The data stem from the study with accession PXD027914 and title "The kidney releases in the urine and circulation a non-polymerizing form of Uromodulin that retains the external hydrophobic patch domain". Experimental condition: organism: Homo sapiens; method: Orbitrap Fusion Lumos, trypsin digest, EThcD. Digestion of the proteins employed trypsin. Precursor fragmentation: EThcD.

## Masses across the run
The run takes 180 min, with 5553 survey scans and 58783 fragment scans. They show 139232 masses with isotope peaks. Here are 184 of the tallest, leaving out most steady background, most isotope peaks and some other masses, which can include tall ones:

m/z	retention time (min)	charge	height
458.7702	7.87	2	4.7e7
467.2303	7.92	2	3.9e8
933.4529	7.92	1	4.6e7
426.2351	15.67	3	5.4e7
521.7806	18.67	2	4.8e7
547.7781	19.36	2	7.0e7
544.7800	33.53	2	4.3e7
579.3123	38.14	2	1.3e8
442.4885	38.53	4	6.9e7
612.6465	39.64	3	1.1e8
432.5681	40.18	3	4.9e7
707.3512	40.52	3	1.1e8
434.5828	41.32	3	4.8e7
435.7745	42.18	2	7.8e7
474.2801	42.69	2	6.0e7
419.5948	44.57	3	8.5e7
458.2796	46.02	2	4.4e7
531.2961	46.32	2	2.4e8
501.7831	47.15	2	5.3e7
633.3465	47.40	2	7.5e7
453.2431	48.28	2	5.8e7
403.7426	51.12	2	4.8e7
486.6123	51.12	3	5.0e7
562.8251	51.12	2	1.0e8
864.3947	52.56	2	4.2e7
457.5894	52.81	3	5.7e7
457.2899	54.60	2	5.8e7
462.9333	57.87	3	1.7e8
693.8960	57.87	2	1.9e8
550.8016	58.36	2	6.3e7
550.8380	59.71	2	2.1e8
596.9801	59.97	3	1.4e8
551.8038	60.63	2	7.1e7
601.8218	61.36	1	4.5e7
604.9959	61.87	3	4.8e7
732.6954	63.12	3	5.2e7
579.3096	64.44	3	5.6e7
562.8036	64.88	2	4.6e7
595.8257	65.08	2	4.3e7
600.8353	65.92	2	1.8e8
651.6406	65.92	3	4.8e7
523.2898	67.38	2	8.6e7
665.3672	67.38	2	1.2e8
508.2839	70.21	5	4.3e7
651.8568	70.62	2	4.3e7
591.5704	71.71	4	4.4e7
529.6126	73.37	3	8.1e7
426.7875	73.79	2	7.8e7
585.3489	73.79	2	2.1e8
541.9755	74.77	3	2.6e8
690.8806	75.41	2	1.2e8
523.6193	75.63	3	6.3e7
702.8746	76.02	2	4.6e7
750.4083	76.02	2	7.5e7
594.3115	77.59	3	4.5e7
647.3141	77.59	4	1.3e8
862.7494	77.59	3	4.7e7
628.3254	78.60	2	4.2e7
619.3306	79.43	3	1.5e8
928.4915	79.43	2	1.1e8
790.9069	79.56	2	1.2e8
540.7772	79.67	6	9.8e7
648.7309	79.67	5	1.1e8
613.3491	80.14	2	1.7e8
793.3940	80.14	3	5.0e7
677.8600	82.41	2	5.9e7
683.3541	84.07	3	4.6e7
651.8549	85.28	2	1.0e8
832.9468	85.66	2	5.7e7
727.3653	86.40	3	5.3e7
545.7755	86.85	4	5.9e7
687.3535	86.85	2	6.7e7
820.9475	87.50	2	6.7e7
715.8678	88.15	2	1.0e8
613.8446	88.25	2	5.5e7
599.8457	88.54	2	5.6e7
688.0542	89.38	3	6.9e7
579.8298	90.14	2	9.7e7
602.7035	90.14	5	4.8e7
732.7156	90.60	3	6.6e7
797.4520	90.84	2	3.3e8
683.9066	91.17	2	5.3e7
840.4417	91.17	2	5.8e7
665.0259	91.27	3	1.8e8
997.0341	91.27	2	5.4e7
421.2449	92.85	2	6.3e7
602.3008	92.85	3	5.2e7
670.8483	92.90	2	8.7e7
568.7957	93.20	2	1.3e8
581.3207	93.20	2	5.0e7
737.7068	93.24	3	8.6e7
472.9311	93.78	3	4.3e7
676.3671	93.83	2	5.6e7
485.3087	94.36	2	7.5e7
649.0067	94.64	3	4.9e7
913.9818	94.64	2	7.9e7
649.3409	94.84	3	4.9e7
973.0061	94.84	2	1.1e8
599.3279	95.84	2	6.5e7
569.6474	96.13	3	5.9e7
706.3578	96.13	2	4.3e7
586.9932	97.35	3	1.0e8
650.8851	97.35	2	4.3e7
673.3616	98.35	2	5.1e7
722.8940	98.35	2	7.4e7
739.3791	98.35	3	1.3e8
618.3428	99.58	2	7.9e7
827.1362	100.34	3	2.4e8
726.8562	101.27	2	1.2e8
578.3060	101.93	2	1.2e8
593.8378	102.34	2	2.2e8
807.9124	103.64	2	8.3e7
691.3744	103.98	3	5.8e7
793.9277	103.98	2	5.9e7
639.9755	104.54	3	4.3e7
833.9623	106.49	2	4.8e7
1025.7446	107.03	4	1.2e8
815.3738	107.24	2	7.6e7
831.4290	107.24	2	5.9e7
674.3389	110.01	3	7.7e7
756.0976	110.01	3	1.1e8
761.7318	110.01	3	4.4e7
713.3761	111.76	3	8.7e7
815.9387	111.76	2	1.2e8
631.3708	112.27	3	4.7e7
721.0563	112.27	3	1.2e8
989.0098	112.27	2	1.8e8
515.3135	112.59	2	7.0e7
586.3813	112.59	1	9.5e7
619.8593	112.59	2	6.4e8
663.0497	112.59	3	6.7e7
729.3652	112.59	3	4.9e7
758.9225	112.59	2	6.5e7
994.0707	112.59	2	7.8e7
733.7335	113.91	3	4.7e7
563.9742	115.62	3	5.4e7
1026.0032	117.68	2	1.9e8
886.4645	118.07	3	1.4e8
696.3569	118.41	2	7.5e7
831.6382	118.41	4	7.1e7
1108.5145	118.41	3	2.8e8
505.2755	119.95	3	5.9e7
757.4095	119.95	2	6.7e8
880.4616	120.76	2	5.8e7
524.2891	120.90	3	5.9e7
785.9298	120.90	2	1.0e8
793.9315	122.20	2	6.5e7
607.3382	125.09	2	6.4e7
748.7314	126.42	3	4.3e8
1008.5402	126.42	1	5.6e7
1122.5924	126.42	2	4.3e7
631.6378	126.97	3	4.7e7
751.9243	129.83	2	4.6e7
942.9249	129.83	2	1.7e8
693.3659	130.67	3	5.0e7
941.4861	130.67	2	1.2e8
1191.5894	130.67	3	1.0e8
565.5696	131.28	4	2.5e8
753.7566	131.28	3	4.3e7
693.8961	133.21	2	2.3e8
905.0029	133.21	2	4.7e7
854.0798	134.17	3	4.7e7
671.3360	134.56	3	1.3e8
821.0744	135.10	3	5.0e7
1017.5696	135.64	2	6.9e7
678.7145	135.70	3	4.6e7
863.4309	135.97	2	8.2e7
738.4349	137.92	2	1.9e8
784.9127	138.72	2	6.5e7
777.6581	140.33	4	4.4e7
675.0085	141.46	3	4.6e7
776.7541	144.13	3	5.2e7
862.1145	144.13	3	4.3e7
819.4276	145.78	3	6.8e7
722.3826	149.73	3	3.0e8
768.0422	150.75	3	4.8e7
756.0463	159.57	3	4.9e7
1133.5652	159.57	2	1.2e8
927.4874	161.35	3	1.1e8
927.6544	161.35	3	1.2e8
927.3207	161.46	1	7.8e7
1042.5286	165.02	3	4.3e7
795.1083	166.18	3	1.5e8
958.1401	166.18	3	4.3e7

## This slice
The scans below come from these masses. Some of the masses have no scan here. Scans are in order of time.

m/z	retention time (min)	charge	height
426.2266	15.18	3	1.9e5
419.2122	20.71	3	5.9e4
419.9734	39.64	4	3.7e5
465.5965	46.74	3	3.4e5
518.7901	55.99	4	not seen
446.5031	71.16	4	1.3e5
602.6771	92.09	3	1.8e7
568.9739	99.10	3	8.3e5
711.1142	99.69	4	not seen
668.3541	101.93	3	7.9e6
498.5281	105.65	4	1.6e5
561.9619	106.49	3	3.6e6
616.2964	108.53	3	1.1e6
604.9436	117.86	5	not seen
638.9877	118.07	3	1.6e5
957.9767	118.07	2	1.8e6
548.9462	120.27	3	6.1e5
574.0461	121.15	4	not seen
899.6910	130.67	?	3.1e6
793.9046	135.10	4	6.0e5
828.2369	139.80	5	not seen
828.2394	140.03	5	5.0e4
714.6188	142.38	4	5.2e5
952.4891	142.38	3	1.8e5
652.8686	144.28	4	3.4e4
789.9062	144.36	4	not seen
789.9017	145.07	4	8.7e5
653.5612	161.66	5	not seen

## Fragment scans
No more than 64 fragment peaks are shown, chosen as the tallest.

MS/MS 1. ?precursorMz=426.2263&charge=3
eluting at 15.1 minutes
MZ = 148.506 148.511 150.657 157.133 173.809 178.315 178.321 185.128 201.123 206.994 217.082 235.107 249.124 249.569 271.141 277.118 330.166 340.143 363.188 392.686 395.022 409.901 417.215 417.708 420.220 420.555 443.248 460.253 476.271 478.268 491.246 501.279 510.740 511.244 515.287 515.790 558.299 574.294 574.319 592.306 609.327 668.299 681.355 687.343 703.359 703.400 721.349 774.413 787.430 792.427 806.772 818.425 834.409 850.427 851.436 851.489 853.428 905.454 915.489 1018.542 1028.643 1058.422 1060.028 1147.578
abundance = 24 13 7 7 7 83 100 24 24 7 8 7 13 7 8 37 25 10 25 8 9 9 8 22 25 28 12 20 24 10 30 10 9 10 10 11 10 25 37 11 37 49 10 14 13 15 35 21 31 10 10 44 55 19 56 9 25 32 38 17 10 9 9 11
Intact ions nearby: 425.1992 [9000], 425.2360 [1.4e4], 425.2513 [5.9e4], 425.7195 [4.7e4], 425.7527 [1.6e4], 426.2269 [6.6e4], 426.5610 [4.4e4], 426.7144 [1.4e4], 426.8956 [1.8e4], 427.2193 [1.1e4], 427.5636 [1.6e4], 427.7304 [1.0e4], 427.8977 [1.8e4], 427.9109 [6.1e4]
First choice: HAHQLVDSLEK (probable, 90%)
Identified fragments:
* 818.425 = c7
* 915.489 = z8
* 905.454 = c8
* 787.430 = z7
* 491.246 = c4
* 420.555 = p-H2O 3+ isotope
* 363.188 = c3
* 330.166 = internal SLE
* 574.294 = c10 2+
* 420.220 = p-H2O 3+
* 476.271 = y4
* 460.253 = z4
* 1018.542 = c9
* 703.400 = c6
* 1147.578 = c10
* 392.686 = b7-NH3 2+

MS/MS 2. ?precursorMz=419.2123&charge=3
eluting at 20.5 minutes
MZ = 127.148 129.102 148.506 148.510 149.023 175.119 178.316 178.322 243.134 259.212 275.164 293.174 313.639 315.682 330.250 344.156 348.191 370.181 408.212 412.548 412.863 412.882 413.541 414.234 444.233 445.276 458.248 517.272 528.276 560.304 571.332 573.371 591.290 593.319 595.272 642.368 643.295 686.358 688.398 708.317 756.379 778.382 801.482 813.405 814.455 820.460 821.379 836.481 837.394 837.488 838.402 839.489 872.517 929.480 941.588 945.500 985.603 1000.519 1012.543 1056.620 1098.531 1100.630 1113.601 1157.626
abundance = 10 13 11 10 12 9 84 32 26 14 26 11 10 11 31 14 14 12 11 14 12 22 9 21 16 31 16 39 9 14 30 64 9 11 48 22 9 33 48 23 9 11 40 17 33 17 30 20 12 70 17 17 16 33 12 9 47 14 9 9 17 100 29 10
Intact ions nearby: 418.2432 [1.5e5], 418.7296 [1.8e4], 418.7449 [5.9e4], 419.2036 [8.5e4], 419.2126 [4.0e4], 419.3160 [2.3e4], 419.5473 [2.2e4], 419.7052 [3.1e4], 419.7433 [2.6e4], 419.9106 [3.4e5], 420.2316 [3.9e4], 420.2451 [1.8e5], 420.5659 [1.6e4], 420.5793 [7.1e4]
First choice: none found

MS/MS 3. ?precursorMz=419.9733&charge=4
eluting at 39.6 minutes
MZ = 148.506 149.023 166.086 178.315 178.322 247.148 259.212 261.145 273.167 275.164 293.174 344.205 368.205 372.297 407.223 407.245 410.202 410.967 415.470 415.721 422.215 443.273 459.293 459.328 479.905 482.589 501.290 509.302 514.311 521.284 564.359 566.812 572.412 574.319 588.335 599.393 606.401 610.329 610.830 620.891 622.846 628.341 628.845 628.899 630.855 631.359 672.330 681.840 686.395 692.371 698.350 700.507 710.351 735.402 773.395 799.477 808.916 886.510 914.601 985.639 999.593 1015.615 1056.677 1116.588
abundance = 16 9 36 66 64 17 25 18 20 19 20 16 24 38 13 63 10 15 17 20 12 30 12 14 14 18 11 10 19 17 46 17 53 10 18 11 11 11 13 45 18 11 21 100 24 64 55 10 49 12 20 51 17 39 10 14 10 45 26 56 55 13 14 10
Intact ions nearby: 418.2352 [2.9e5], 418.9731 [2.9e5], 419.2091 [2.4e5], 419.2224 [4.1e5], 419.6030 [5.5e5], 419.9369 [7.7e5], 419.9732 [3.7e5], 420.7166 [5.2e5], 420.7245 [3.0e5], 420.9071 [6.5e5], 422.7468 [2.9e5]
First choice: no confident match

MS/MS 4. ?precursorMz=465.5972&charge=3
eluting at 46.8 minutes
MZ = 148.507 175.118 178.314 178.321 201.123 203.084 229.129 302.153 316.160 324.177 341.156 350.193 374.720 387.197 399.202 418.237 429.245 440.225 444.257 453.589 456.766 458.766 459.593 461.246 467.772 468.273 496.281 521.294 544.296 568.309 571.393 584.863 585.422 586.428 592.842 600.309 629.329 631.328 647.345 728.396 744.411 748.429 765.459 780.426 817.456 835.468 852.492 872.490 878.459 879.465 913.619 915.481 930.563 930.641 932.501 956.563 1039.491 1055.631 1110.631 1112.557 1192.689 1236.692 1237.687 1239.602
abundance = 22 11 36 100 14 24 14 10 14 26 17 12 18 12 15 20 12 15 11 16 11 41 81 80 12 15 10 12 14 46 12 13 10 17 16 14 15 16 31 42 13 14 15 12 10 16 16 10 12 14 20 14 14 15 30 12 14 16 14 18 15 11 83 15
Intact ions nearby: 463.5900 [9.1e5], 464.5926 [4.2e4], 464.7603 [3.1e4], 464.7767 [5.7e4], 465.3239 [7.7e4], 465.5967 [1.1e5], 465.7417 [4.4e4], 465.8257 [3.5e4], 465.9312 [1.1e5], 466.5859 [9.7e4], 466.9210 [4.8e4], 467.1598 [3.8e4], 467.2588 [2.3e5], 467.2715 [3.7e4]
First choice: EGHVVILSVGTQR (secure, 99%)
Identified fragments:
* 1237.687 = c12
* 459.593 = p-H2O 3+
* 461.246 = y4
* 458.766 = b9-H2O 2+
* 647.345 = y6
* 324.177 = y6 2+
* 418.237 = b8 2+
* 374.720 = b7 2+
* 341.156 = c3
* 631.328 = z6
* 835.468 = b8
* 1055.631 = z10
* 852.492 = c8
* 440.225 = c4
* 1192.689 = z11
* 765.459 = c7
* 629.329 = y6-H2O
* 748.429 = b7
* 544.296 = z5
* 201.123 = internal LS
* 744.411 = z7
* 956.563 = z9
* 387.197 = y3-NH3
* 467.772 = b9 2+
* 175.118 = y1
* 817.456 = b8-H2O
* 496.281 = b10 2+

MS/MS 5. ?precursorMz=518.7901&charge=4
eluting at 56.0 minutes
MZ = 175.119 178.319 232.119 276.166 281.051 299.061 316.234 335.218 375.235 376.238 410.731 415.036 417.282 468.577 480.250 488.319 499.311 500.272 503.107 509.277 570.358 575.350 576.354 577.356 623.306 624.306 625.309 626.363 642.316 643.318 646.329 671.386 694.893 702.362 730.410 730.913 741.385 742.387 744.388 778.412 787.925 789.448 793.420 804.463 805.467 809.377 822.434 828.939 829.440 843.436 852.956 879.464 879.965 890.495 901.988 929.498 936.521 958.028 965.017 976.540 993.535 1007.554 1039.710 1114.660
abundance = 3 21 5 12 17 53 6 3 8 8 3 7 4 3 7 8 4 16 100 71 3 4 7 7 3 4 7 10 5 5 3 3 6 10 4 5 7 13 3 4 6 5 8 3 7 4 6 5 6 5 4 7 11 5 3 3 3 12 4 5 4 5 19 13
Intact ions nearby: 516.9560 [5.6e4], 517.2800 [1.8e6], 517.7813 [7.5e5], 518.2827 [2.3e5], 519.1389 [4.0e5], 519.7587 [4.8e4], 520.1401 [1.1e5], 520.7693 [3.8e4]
First choice: KAVTAVVPSPFHHADAGVLR (secure, 99%)
Identified fragments:
* 1114.660 = c11
* 958.028 = c19 2+
* 879.965 = z17 2+ isotope
* 702.362 = y13 2+
* 626.363 = c12 2+
* 793.420 = z15 2+
* 375.235 = b8-NH3 2+
* 488.319 = c5
* 480.250 = z9 2+
* 879.464 = z17 2+
* 787.925 = c15 2+
* 829.440 = z16 2+ isotope
* 316.234 = c3
* 822.434 = z8
* 694.893 = c13 2+
* 730.913 = c14 2+ isotope
* 828.939 = z16 2+
* 843.436 = b17 2+
* 499.311 = z5
* 417.282 = c4
* 730.410 = c14 2+
* 468.577 = y13 3+
* 335.218 = b7 2+
* 570.358 = b6
* 175.119 = y1

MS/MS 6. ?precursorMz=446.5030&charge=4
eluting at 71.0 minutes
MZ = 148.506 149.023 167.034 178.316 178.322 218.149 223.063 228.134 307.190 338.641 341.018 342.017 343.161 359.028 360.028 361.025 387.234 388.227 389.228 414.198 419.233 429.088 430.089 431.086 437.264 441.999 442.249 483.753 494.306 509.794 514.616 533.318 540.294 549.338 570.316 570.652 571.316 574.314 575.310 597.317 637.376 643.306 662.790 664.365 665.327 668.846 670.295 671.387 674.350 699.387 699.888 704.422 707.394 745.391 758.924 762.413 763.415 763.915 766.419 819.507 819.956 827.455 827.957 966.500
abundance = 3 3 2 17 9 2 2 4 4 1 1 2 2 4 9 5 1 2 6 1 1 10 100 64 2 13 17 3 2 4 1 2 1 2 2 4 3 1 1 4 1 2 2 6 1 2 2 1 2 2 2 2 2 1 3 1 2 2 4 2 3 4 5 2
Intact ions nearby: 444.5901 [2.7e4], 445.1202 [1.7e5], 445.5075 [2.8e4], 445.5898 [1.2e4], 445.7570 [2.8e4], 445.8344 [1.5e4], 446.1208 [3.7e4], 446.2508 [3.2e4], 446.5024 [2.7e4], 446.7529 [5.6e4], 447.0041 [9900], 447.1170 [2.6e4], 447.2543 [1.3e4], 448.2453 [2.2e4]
First choice: QLQHLEAELNLPIHK (secure, 99%)
Identified fragments:
* 442.249 = p-NH3 4+
* 441.999 = p-H2O 4+
* 827.957 = c14 2+ isotope
* 827.455 = c14 2+
* 597.317 = c10 2+
* 766.419 = c6
* 509.794 = z9 2+
* 758.924 = c13 2+
* 819.956 = z14 2+
* 483.753 = c8 2+
* 699.888 = z12 2+ isotope
* 699.387 = z12 2+
* 819.507 = z7+H
* 763.915 = z13 2+ isotope
* 763.415 = z13 2+
* 966.500 = c8
* 494.306 = y4
* 707.394 = y12 2+
* 762.413 = y13-H2O 2+
* 540.294 = c9 2+
* 637.376 = c5
* 574.314 = z10 2+
* 419.233 = c7 2+
* 514.616 = y13 3+
* 387.234 = c3

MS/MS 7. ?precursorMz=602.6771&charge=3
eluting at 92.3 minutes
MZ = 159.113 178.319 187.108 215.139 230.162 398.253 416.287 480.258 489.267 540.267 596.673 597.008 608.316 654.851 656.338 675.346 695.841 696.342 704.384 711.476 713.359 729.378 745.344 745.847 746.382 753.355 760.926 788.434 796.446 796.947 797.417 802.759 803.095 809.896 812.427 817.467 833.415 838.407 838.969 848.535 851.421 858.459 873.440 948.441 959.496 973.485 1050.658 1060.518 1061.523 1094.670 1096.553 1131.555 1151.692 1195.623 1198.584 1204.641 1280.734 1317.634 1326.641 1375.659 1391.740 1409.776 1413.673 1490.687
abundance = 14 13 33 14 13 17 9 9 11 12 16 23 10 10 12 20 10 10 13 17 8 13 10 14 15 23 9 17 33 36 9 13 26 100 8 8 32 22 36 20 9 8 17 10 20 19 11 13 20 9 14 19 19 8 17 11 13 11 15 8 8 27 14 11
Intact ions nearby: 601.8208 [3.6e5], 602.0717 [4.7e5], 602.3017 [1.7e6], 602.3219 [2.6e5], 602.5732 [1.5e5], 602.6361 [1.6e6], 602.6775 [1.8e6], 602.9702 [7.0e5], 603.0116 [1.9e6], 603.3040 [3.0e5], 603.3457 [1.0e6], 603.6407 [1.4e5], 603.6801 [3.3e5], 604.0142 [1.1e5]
First choice: LTAIVPVHFVGEEAPVK (secure, 99%)
Identified fragments:
* 838.969 = c16 2+
* 796.947 = y15 2+ isotope
* 796.446 = y15 2+
* 1409.776 = c13
* 597.008 = p-H2O 3+ isotope
* 848.535 = c8
* 959.496 = z9
* 1151.692 = c11
* 788.434 = z15 2+
* 398.253 = z4
* 711.476 = c7
* 596.673 = p-H2O 3+
* 1096.553 = z10
* 215.139 = b2
* 729.378 = y7
* 1280.734 = c12
* 704.384 = y13 2+
* 230.162 = z2
* 656.338 = z6
* 654.851 = y12 2+
* 1094.670 = c10
* 760.926 = y14 2+
* 416.287 = c4
* 1195.623 = z11
* 1391.740 = z13
* 812.427 = z8
* 713.359 = z7

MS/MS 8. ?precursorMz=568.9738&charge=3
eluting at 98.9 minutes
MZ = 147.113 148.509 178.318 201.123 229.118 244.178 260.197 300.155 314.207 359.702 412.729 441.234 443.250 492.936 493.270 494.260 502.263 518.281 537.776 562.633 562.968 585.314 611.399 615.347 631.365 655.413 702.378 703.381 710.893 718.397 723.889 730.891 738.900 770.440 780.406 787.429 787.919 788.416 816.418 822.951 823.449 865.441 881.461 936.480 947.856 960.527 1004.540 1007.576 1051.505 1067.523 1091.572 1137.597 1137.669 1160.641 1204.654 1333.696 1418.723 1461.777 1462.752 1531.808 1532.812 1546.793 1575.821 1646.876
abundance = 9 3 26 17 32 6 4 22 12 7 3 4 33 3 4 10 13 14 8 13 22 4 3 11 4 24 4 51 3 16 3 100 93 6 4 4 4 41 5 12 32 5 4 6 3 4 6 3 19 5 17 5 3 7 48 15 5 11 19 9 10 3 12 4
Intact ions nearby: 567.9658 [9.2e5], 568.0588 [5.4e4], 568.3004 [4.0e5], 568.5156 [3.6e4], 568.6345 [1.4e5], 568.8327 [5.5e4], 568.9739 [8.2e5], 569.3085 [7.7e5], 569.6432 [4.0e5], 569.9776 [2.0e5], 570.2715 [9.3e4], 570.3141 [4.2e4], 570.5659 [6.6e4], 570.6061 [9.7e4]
First choice: DIAPLKDAYSIEELK (secure, 99%)
Identified fragments:
* 730.891 = z13 2+
* 738.900 = y13 2+
* 703.381 = y12 2+
* 1204.654 = c11
* 788.416 = c14 2+
* 229.118 = b2
* 655.413 = c6
* 300.155 = b3
* 562.968 = p-H2O 3+
* 1051.505 = z9
* 1462.752 = c13
* 201.123 = a2
* 1091.572 = c10
* 718.397 = y6
* 1333.696 = c12
* 518.281 = y4
* 502.263 = z4
* 1575.821 = c14
* 615.347 = z5
* 1461.777 = z13+H
* 494.260 = b9 2+
* 147.113 = y1
* 537.776 = b10 2+
* 359.702 = y6 2+
* 244.178 = z2
* 770.440 = c7
* 1004.540 = c9
* 936.480 = z8
* 865.441 = z7
* 1067.523 = y9
* 702.378 = z6
* 631.365 = y5
* 585.314 = b11-H2O 2+
* 260.197 = y2
* 881.461 = y7
* 441.234 = y7 2+
* 787.429 = z14 2+
* 493.270 = y13 3+ isotope
* 412.729 = b8 2+
* 492.936 = y13 3+

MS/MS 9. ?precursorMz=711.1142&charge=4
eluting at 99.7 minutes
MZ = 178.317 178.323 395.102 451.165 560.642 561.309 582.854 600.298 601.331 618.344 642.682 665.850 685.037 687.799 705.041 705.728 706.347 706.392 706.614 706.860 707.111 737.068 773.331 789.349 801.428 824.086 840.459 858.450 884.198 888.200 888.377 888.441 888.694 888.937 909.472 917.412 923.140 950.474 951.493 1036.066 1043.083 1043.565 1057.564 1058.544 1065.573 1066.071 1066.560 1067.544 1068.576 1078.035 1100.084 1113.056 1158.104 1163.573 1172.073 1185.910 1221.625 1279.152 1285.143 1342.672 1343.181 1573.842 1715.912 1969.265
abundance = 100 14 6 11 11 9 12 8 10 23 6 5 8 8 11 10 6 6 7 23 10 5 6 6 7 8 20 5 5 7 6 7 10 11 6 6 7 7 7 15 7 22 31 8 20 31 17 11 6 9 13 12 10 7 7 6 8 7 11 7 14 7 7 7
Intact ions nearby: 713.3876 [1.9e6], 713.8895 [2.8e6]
First choice: EKLETANRELEASLNLLQEDQNAGR (probable, 90%)
Identified fragments:
* 618.344 = c5
* 706.860 = p-NH3 4+
* 1343.181 = c24 2+ isotope
* 1100.084 = c19 2+
* 1113.056 = z20 2+
* 707.111 = p-NH3 4+ isotope
* 685.037 = b18 3+
* 1221.625 = c21 2+
* 1342.672 = c24 2+
* 1715.912 = c15
* 706.614 = p-H2O 4+
* 950.474 = y17 2+
* 1163.573 = z21 2+
* 801.428 = c14 2+
* 917.412 = y8
* 789.349 = y7
* 773.331 = z7
* 665.850 = c11 2+
* 858.450 = c15 2+

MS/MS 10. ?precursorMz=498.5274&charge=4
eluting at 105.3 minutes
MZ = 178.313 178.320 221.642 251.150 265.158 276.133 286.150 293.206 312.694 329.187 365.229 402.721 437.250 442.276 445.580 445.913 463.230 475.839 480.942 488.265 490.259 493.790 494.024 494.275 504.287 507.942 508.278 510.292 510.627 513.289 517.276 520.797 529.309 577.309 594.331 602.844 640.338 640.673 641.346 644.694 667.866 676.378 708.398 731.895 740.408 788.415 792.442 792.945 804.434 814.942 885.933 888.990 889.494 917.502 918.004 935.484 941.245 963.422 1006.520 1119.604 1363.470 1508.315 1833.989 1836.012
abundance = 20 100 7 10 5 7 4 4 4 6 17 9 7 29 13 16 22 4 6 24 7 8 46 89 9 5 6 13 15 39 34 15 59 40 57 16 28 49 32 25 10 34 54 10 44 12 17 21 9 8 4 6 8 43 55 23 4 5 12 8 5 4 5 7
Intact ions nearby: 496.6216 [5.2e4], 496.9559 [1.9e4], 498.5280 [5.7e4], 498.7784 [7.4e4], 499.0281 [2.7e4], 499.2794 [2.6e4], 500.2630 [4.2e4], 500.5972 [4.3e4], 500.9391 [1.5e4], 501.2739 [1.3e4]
First choice: HLPDPKPALAFFQSPLGR (secure, 99%)
Identified fragments:
* 494.275 = p-NH3 4+
* 529.309 = y5
* 594.331 = b11 2+
* 918.004 = c17 2+ isotope
* 708.398 = z13 2+
* 494.024 = p-H2O 4+
* 740.408 = c13 2+
* 917.502 = c17 2+
* 577.309 = c5
* 513.289 = z5
* 517.276 = b14 3+
* 676.378 = c12 2+
* 641.346 = z6
* 442.276 = y4
* 640.338 = y6-NH3
* 488.265 = b13 3+
* 935.484 = z8
* 463.230 = b4
* 365.229 = c3
* 445.913 = b12 3+ isotope
* 602.844 = c11 2+
* 510.627 = y14 3+ isotope
* 520.797 = b10 2+
* 445.580 = b12 3+
* 510.292 = y14 3+
* 1006.520 = z9
* 788.415 = z7
* 251.150 = b2
* 731.895 = b13 2+
* 667.866 = b12 2+
* 402.721 = y7 2+
* 804.434 = y7
* 493.790 = c9 2+
* 1119.604 = z10
* 889.494 = c16 2+ isotope
* 221.642 = y4 2+
* 276.133 = internal FQ
* 437.250 = c8 2+
* 1836.012 = y17-H2O
* 329.187 = y6 2+
* 888.990 = c16 2+
* 1833.989 = c17
* 265.158 = y5 2+

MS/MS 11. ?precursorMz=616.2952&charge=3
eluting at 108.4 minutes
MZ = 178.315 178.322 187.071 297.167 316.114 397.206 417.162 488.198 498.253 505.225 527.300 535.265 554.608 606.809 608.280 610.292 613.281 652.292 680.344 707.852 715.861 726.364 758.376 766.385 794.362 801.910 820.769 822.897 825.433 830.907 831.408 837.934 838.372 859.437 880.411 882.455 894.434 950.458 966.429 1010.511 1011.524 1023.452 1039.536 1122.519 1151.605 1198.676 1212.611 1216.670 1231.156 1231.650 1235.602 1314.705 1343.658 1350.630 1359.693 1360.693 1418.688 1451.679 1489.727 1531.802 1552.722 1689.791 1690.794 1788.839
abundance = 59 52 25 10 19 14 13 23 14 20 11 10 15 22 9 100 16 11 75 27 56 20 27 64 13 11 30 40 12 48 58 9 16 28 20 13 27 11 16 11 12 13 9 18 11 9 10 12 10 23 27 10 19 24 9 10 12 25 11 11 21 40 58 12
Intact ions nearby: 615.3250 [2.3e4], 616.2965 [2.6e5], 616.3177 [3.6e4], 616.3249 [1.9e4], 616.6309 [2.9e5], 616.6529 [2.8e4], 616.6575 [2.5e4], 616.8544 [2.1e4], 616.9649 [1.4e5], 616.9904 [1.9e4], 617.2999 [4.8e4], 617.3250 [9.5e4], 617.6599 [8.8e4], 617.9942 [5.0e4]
First choice: ADETAFWQGVLDTTHR (secure, 99%)
Identified fragments:
* 610.292 = p-H2O 3+
* 680.344 = y11 2+
* 766.385 = y13 2+
* 831.408 = y14 2+ isotope
* 1690.794 = c15 isotope
* 715.861 = y12 2+
* 830.907 = y14 2+
* 822.897 = z14 2+
* 1689.791 = c15
* 1235.602 = c11
* 758.376 = z13 2+
* 707.852 = z12 2+
* 1451.679 = c13
* 187.071 = b2
* 1350.630 = c12
* 488.198 = b5
* 606.809 = y10 2+
* 1552.722 = c14
* 880.411 = z15 2+
* 505.225 = c5
* 726.364 = z6
* 1343.658 = z11
* 316.114 = b3
* 1122.519 = c10
* 838.372 = c7
* 613.281 = z5
* 966.429 = c8
* 397.206 = z3
* 498.253 = z4
* 1023.452 = c9
* 882.455 = z8
* 417.162 = b4
* 1011.524 = z9+H
* 825.433 = z7
* 652.292 = c6
* 1010.511 = z9
* 1212.611 = y10
* 297.167 = z2+H

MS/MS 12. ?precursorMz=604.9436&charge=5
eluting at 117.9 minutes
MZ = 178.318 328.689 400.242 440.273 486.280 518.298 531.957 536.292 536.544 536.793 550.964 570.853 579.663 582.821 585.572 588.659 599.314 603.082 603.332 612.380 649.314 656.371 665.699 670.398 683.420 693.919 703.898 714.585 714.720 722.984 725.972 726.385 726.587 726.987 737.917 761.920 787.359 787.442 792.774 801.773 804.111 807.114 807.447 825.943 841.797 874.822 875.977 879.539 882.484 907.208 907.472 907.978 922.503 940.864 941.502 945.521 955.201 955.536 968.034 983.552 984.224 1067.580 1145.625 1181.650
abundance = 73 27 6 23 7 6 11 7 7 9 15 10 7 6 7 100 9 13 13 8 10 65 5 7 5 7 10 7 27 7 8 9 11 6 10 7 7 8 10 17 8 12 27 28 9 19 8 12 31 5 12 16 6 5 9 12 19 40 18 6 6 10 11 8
First choice: GLKPLAVIHGHAAFADEPGLFPVAPVGAIR (probable, 90%)
Identified fragments:
* 955.536 = c29 3+ isotope
* 714.720 = b21 3+
* 440.273 = y9 2+
* 955.201 = c29 3+
* 874.822 = c26 3+
* 879.539 = y9
* 945.521 = z28 3+
* 570.853 = c11 2+
* 703.898 = z14 2+
* 841.797 = c25 3+
* 941.502 = b19 2+
* 612.380 = y6
* 400.242 = z4
* 683.420 = y7
* 665.699 = b20 3+

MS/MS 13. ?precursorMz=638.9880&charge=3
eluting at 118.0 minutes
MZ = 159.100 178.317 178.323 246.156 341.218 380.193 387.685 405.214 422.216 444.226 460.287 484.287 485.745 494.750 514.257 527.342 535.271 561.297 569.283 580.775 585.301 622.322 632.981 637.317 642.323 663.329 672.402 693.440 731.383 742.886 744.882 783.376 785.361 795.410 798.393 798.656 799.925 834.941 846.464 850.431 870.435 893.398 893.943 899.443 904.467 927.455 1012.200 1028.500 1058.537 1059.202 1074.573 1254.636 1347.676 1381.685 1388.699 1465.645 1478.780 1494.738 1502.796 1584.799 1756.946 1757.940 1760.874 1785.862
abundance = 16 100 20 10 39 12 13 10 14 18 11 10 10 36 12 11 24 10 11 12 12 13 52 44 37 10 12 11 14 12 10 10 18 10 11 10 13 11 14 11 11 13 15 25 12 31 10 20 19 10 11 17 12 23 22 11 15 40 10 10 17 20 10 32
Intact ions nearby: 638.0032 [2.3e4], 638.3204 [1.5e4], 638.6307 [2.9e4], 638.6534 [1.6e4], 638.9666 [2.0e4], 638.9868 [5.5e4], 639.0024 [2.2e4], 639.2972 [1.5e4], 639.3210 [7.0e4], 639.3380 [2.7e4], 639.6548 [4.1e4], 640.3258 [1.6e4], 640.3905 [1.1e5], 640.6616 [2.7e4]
First choice: TTVDTQQLTGDLGFSGFK (secure, 99%)
Identified fragments:
* 632.981 = p-H2O 3+
* 1494.738 = c14
* 642.323 = y6
* 1785.862 = c17
* 927.455 = y9
* 899.443 = z17 2+
* 535.271 = c5
* 1381.685 = z13
* 1028.500 = y10
* 1254.636 = z12+H
* 422.216 = z4
* 1347.676 = c13
* 585.301 = y5
* 904.467 = c8
* 870.435 = y8
* 798.393 = y15-H2O 2+
* 569.283 = z5
* 663.329 = c6
* 405.214 = internal LGFS

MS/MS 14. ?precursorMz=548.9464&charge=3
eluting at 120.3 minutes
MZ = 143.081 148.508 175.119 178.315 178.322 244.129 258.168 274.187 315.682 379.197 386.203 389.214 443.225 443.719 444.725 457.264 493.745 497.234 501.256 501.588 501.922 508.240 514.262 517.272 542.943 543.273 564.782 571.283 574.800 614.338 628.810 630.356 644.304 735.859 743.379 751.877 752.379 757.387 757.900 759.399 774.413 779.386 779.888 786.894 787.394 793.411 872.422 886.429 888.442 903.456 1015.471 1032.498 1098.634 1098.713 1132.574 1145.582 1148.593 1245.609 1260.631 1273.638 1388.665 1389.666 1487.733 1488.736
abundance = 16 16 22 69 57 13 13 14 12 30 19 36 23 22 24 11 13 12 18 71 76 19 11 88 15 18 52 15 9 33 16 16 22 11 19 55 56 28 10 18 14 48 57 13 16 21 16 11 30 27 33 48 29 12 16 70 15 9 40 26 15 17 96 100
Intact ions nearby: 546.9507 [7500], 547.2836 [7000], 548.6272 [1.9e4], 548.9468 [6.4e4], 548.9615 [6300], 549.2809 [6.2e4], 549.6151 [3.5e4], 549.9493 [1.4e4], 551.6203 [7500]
First choice: AAPEQFIEELQDVR (secure, 99%)
Identified fragments:
* 1488.736 = c13 isotope
* 1487.733 = c13
* 517.272 = y4
* 501.922 = y12 3+ isotope
* 501.588 = y12 3+
* 1145.582 = c10
* 779.888 = z13 2+ isotope
* 752.379 = y12 2+ isotope
* 751.877 = y12 2+
* 779.386 = z13 2+
* 1032.498 = c9
* 1260.631 = z10
* 389.214 = y3
* 1015.471 = b9
* 614.338 = z5
* 888.442 = y7
* 757.387 = b7
* 903.456 = c8
* 1273.638 = c11
* 444.725 = y7 2+
* 644.304 = b6
* 175.119 = y1
* 743.379 = z6
* 386.203 = c4
* 759.399 = y6
* 501.256 = z4
* 543.273 = p-NH3 3+
* 1389.666 = z11
* 143.081 = b2
* 787.394 = y13 2+
* 630.356 = y5
* 872.422 = z7
* 1132.574 = z9
* 1148.593 = y9
* 542.943 = p-H2O 3+
* 1388.665 = c12
* 274.187 = y2
* 774.413 = c7
* 258.168 = z2
* 315.682 = y5 2+
* 497.234 = b5
* 514.262 = c5
* 886.429 = b8
* 574.800 = y9 2+

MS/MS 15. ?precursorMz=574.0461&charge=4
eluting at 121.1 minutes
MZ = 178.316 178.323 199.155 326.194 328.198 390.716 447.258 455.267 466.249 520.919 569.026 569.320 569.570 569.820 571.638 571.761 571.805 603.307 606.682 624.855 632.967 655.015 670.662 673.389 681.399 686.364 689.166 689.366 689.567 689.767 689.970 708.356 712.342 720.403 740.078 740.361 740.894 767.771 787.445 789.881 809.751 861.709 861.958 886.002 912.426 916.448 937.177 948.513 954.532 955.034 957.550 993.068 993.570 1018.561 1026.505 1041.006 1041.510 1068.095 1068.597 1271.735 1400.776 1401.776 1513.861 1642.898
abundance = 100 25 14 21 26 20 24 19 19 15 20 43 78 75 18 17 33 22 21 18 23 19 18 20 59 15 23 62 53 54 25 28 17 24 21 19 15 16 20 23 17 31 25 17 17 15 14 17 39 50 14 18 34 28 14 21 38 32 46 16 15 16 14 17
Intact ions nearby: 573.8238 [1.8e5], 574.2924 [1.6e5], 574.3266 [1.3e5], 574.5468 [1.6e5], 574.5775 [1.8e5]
First choice: GLLLGEVYNEAGEHWDLHLK (probable, 90%)
Identified fragments:
* 708.356 = y18 3+
* 632.967 = y16 3+
* 603.307 = y10 2+
* 670.662 = y17 3+
* 948.513 = y7
* 912.426 = z15 2+

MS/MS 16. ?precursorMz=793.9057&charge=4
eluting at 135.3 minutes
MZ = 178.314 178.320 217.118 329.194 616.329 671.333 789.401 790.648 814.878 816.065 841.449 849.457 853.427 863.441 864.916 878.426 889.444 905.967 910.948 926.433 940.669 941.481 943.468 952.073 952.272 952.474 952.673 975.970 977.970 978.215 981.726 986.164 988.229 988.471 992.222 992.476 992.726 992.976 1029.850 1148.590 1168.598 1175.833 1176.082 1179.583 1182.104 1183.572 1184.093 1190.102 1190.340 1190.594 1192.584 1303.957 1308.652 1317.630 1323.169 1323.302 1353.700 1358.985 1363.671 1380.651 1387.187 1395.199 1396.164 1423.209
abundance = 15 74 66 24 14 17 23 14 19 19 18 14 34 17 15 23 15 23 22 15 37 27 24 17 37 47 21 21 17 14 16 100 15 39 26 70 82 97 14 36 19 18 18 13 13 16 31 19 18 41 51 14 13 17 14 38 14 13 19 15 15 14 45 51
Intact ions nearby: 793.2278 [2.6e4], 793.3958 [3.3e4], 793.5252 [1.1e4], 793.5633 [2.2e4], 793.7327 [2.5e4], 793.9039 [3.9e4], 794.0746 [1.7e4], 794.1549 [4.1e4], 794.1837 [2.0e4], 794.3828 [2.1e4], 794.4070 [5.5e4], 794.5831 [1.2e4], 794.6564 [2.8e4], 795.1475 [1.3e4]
First choice: AIAEM[Oxidation]ISEEDLKEAEKELAQQALAEAKPT (probable, 90%)
Identified fragments:
* 986.164 = b27 3+
* 217.118 = y2
* 1423.209 = c26 2+
* 1148.590 = z21 2+
* 329.194 = z3
* 943.468 = b26 3+
* 905.967 = z17 2+
* 878.426 = c8
* 789.401 = p-H2O 4+
* 910.948 = c16 2+
* 1363.671 = c12
* 841.449 = z16 2+
* 1353.700 = z13
* 616.329 = y6
* 849.457 = y16 2+
* 1323.169 = c24 2+

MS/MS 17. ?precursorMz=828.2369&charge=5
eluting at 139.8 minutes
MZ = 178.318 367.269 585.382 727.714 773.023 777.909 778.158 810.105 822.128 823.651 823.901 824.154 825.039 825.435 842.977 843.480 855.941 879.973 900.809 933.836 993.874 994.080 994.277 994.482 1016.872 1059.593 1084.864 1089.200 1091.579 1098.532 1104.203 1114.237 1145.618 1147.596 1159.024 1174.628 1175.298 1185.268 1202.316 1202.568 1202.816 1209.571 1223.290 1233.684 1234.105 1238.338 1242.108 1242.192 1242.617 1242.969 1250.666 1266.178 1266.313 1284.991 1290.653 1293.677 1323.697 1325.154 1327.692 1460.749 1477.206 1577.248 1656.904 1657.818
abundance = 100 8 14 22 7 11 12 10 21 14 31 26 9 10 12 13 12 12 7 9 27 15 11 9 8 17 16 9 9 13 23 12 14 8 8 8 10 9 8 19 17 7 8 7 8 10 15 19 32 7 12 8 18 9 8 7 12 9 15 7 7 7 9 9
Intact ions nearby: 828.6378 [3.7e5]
First choice: IRGAGLDVYEKEPLAESPLFQLSNAVTLPHIGSATGETR (uncertain, 60%); another sequence or form (uncertain, 40%)
Identified fragments:
* 585.382 = c6
* 855.941 = y17 2+
* 879.973 = c16 2+
* 1250.666 = c36 3+
* 1185.268 = z33 3+
* 1091.579 = c10
* 1290.653 = z25 2+
* 1266.178 = c23 2+
* 1293.677 = c37 3+

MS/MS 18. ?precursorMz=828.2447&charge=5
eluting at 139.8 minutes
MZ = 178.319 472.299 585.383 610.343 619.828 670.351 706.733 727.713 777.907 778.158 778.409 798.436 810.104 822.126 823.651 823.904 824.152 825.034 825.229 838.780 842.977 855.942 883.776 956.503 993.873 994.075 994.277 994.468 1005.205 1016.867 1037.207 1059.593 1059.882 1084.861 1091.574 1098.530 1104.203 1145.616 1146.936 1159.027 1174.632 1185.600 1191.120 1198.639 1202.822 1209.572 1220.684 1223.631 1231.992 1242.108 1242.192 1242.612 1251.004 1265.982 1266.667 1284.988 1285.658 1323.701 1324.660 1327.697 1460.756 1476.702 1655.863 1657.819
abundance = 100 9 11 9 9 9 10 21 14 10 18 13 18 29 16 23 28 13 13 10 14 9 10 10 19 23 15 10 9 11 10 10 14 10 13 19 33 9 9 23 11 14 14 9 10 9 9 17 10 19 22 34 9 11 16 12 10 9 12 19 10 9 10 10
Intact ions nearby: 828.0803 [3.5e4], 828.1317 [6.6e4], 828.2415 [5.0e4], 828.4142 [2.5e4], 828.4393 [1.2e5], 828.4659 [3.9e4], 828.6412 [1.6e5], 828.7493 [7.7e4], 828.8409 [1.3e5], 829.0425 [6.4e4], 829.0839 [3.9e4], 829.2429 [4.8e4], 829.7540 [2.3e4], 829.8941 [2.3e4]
First choice: IRGAGLDVYEKEPLAESPLFQLSNAVTLPHIGSATGETR (probable, 90%)
Identified fragments:
* 1223.631 = z12+H
* 1091.574 = c10
* 585.383 = c6
* 838.780 = b23 3+
* 670.351 = y13 2+
* 1198.639 = y23 2+
* 619.828 = y12 2+
* 1146.936 = z32 3+
* 610.343 = c11 2+
* 472.299 = c5
* 855.942 = y17 2+

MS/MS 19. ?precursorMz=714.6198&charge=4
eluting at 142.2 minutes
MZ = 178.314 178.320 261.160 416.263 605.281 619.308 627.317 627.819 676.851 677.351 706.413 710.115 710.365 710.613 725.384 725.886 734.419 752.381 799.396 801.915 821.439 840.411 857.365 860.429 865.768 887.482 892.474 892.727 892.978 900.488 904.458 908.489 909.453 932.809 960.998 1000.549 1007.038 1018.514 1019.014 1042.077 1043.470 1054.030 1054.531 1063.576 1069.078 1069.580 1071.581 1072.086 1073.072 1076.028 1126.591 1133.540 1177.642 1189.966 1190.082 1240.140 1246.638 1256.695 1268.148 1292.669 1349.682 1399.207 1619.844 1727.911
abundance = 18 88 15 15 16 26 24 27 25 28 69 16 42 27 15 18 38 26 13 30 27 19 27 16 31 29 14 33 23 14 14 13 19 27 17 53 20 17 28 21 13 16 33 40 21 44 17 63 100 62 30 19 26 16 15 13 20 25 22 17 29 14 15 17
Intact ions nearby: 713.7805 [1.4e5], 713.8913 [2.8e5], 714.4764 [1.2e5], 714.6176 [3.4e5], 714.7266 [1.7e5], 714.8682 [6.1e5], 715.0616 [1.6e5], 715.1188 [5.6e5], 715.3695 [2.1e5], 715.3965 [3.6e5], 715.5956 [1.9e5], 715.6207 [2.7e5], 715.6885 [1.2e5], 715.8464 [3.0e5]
First choice: LFSILDDDLKDDLVVPAIHDEPGYR (secure, 99%)
Identified fragments:
* 706.413 = c6
* 1076.028 = z19 2+
* 1000.549 = c18 2+
* 1069.580 = c19 2+ isotope
* 710.365 = p-NH3 4+
* 865.768 = y23 3+
* 1126.591 = c20 2+
* 801.915 = b14 2+
* 1349.682 = c24 2+
* 677.351 = y12 2+ isotope
* 1019.014 = z18 2+ isotope
* 710.613 = p-NH3 4+ isotope
* 857.365 = z7
* 627.819 = y22 4+
* 821.439 = c7
* 1177.642 = c10
* 752.381 = b13 2+
* 619.308 = z11 2+
* 676.851 = y12 2+
* 627.317 = y11 2+
* 1268.148 = c23 2+
* 1069.078 = c19 2+
* 909.453 = z24 3+
* 1133.540 = z20 2+
* 840.411 = z15 2+
* 725.886 = z13 2+ isotope
* 1018.514 = z18 2+
* 960.998 = z17 2+
* 1292.669 = c11
* 860.429 = z23 3+
* 710.115 = p-H2O 4+
* 605.281 = z5
* 261.160 = b2
* 1190.082 = z21 2+
* 725.384 = z13 2+
* 1619.844 = c14
* 904.458 = z16 2+
* 908.489 = c16 2+

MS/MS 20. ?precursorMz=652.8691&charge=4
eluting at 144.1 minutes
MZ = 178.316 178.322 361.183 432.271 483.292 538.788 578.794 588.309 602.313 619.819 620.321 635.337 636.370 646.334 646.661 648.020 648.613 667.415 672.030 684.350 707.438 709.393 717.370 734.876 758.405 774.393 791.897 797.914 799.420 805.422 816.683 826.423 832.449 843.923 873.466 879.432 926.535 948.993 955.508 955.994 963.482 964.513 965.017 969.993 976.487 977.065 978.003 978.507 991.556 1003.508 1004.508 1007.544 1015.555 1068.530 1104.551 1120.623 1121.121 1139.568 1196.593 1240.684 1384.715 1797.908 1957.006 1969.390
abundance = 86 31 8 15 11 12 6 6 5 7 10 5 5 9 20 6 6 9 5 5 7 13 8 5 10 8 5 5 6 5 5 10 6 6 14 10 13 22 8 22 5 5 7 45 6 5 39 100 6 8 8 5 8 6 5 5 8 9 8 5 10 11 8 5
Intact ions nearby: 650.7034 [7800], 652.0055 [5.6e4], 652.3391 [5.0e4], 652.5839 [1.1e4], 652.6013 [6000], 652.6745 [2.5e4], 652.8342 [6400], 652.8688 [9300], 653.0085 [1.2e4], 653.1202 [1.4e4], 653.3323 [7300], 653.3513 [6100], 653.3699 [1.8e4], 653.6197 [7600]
First choice: VADNLVEYFAGRPVLTPVALPAPAK (probable, 90%)
Identified fragments:
* 432.271 = y9 2+
* 873.466 = b16 2+
* 926.535 = z18 2+
* 483.292 = y5
* 758.405 = c7
* 1139.568 = c10
* 667.415 = y7
* 1015.555 = c19 2+
* 1121.121 = c21 2+ isotope
* 1196.593 = c11
* 707.438 = z14 2+
* 1068.530 = c9
* 648.613 = p-NH3 4+
* 1120.623 = c21 2+

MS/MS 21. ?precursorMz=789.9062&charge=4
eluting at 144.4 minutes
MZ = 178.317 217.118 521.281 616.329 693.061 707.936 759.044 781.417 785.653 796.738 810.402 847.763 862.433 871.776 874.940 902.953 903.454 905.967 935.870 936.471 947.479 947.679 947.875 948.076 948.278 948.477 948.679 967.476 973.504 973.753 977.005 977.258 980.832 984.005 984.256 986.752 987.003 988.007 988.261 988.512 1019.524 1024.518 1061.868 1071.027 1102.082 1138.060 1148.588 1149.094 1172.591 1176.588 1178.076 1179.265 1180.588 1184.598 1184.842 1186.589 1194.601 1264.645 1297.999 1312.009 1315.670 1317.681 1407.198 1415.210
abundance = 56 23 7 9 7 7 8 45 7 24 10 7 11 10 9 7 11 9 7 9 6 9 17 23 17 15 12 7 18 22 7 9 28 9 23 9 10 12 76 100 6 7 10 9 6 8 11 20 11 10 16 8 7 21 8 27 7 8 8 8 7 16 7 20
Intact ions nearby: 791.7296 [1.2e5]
Compared with scan 16, the neutral mass is about 16.00 Da lighter. The peaks in common include scan 16's y2, y6, z17 2+ and z21 2+. Moved by the same mass, divided by the ion's charge: scan 16's b27 3+ to 980.832, c8 to 862.433, c16 2+ to 902.953, c26 2+ to 1415.210.
First choice: AIAEMISEEDLKEAEKELAQQALAEAKPT (probable, 90%)
Identified fragments:
* 980.832 = b27 3+
* 217.118 = y2
* 1415.210 = c26 2+
* 1149.094 = z21 2+ isotope
* 862.433 = c8
* 903.454 = c16 2+ isotope
* 1148.588 = z21 2+
* 616.329 = y6
* 905.967 = z17 2+
* 1264.645 = y23 2+
* 902.953 = c16 2+
* 967.476 = c17 2+
* 847.763 = b23 3+
* 785.653 = p-NH3 4+

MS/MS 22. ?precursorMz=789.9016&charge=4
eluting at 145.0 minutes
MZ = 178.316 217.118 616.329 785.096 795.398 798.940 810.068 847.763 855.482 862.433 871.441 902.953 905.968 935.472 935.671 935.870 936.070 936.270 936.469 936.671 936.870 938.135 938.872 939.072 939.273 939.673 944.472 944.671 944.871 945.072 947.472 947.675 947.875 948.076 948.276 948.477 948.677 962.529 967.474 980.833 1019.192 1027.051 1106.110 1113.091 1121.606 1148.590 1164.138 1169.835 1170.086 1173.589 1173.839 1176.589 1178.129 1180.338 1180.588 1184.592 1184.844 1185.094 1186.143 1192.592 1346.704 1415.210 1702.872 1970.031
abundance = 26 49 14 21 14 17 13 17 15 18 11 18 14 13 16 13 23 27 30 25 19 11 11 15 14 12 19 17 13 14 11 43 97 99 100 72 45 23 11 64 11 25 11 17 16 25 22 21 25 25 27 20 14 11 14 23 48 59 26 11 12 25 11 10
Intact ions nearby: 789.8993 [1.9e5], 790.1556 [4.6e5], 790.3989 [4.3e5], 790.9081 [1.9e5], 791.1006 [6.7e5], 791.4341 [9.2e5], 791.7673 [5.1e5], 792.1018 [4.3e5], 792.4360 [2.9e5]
Same precursor as scan 21. The peaks in common include scan 21's c8, c16 2+, c17 2+, c26 2+, y2, y6, z17 2+ and z21 2+.
First choice: AIAEMISEEDLKEAEKELAQQALAEAKPT (probable, 90%)
Identified fragments:
* 980.833 = b27 3+
* 217.118 = y2
* 1415.210 = c26 2+
* 1148.590 = z21 2+
* 902.953 = c16 2+
* 862.433 = c8
* 847.763 = b23 3+
* 905.968 = z17 2+
* 616.329 = y6
* 810.068 = b22 3+
* 938.135 = b26 3+
* 967.474 = c17 2+
* 871.441 = b24 3+

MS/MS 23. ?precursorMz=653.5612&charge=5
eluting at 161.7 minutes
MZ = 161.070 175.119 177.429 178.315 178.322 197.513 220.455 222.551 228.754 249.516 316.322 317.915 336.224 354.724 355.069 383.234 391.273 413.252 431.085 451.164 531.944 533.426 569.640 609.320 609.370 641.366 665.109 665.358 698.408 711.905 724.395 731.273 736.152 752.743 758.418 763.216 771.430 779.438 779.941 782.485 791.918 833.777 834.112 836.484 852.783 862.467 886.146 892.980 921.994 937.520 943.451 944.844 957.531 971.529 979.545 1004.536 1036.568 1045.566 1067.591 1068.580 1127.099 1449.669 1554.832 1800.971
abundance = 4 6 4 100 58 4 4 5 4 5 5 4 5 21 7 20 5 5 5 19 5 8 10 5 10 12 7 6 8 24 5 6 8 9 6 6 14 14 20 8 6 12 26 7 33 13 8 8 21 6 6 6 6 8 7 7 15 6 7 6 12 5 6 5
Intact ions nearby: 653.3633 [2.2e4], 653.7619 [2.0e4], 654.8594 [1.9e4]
First choice: NKPVAVVGGGNTAVEEALYLANIASTVTLVHR (uncertain, 60%); another sequence or form (uncertain, 40%)
Identified fragments:
* 852.783 = y25 3+
* 834.112 = y24 3+ isotope
* 354.724 = b7 2+
* 779.941 = y14 2+ isotope
* 383.234 = b8 2+
* 771.430 = z14 2+
* 779.438 = y14 2+
* 862.467 = c18 2+
* 833.777 = y24 3+
* 641.366 = y12 2+
* 609.370 = b6
* 782.485 = c8
* 175.119 = y1
* 413.252 = y7 2+

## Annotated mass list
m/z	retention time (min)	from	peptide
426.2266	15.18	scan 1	HAHQLVDSLEK
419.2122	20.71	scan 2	not assigned
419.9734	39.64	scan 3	not assigned
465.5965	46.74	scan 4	EGHVVILSVGTQR
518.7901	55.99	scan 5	KAVTAVVPSPFHHADAGVLR
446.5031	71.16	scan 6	QLQHLEAELNLPIHK
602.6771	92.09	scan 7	LTAIVPVHFVGEEAPVK
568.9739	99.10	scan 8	DIAPLKDAYSIEELK
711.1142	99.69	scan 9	EKLETANRELEASLNLLQEDQNAGR
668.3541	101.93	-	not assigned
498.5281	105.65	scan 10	HLPDPKPALAFFQSPLGR
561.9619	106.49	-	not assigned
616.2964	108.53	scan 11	ADETAFWQGVLDTTHR
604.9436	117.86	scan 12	GLKPLAVIHGHAAFADEPGLFPVAPVGAIR
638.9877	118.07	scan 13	TTVDTQQLTGDLGFSGFK
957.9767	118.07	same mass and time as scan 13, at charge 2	TTVDTQQLTGDLGFSGFK
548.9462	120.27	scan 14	AAPEQFIEELQDVR
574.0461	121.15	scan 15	GLLLGEVYNEAGEHWDLHLK
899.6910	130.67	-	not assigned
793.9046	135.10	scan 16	AIAEM[Oxidation]ISEEDLKEAEKELAQQALAEAKPT
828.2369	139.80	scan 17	IRGAGLDVYEKEPLAESPLFQLSNAVTLPHIGSATGETR (uncertain)
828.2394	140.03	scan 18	IRGAGLDVYEKEPLAESPLFQLSNAVTLPHIGSATGETR
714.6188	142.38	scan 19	LFSILDDDLKDDLVVPAIHDEPGYR
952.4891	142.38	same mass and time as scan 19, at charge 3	LFSILDDDLKDDLVVPAIHDEPGYR
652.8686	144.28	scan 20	VADNLVEYFAGRPVLTPVALPAPAK
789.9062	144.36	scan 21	AIAEMISEEDLKEAEKELAQQALAEAKPT
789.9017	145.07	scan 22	AIAEMISEEDLKEAEKELAQQALAEAKPT
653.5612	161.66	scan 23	NKPVAVVGGGNTAVEEALYLANIASTVTLVHR (uncertain)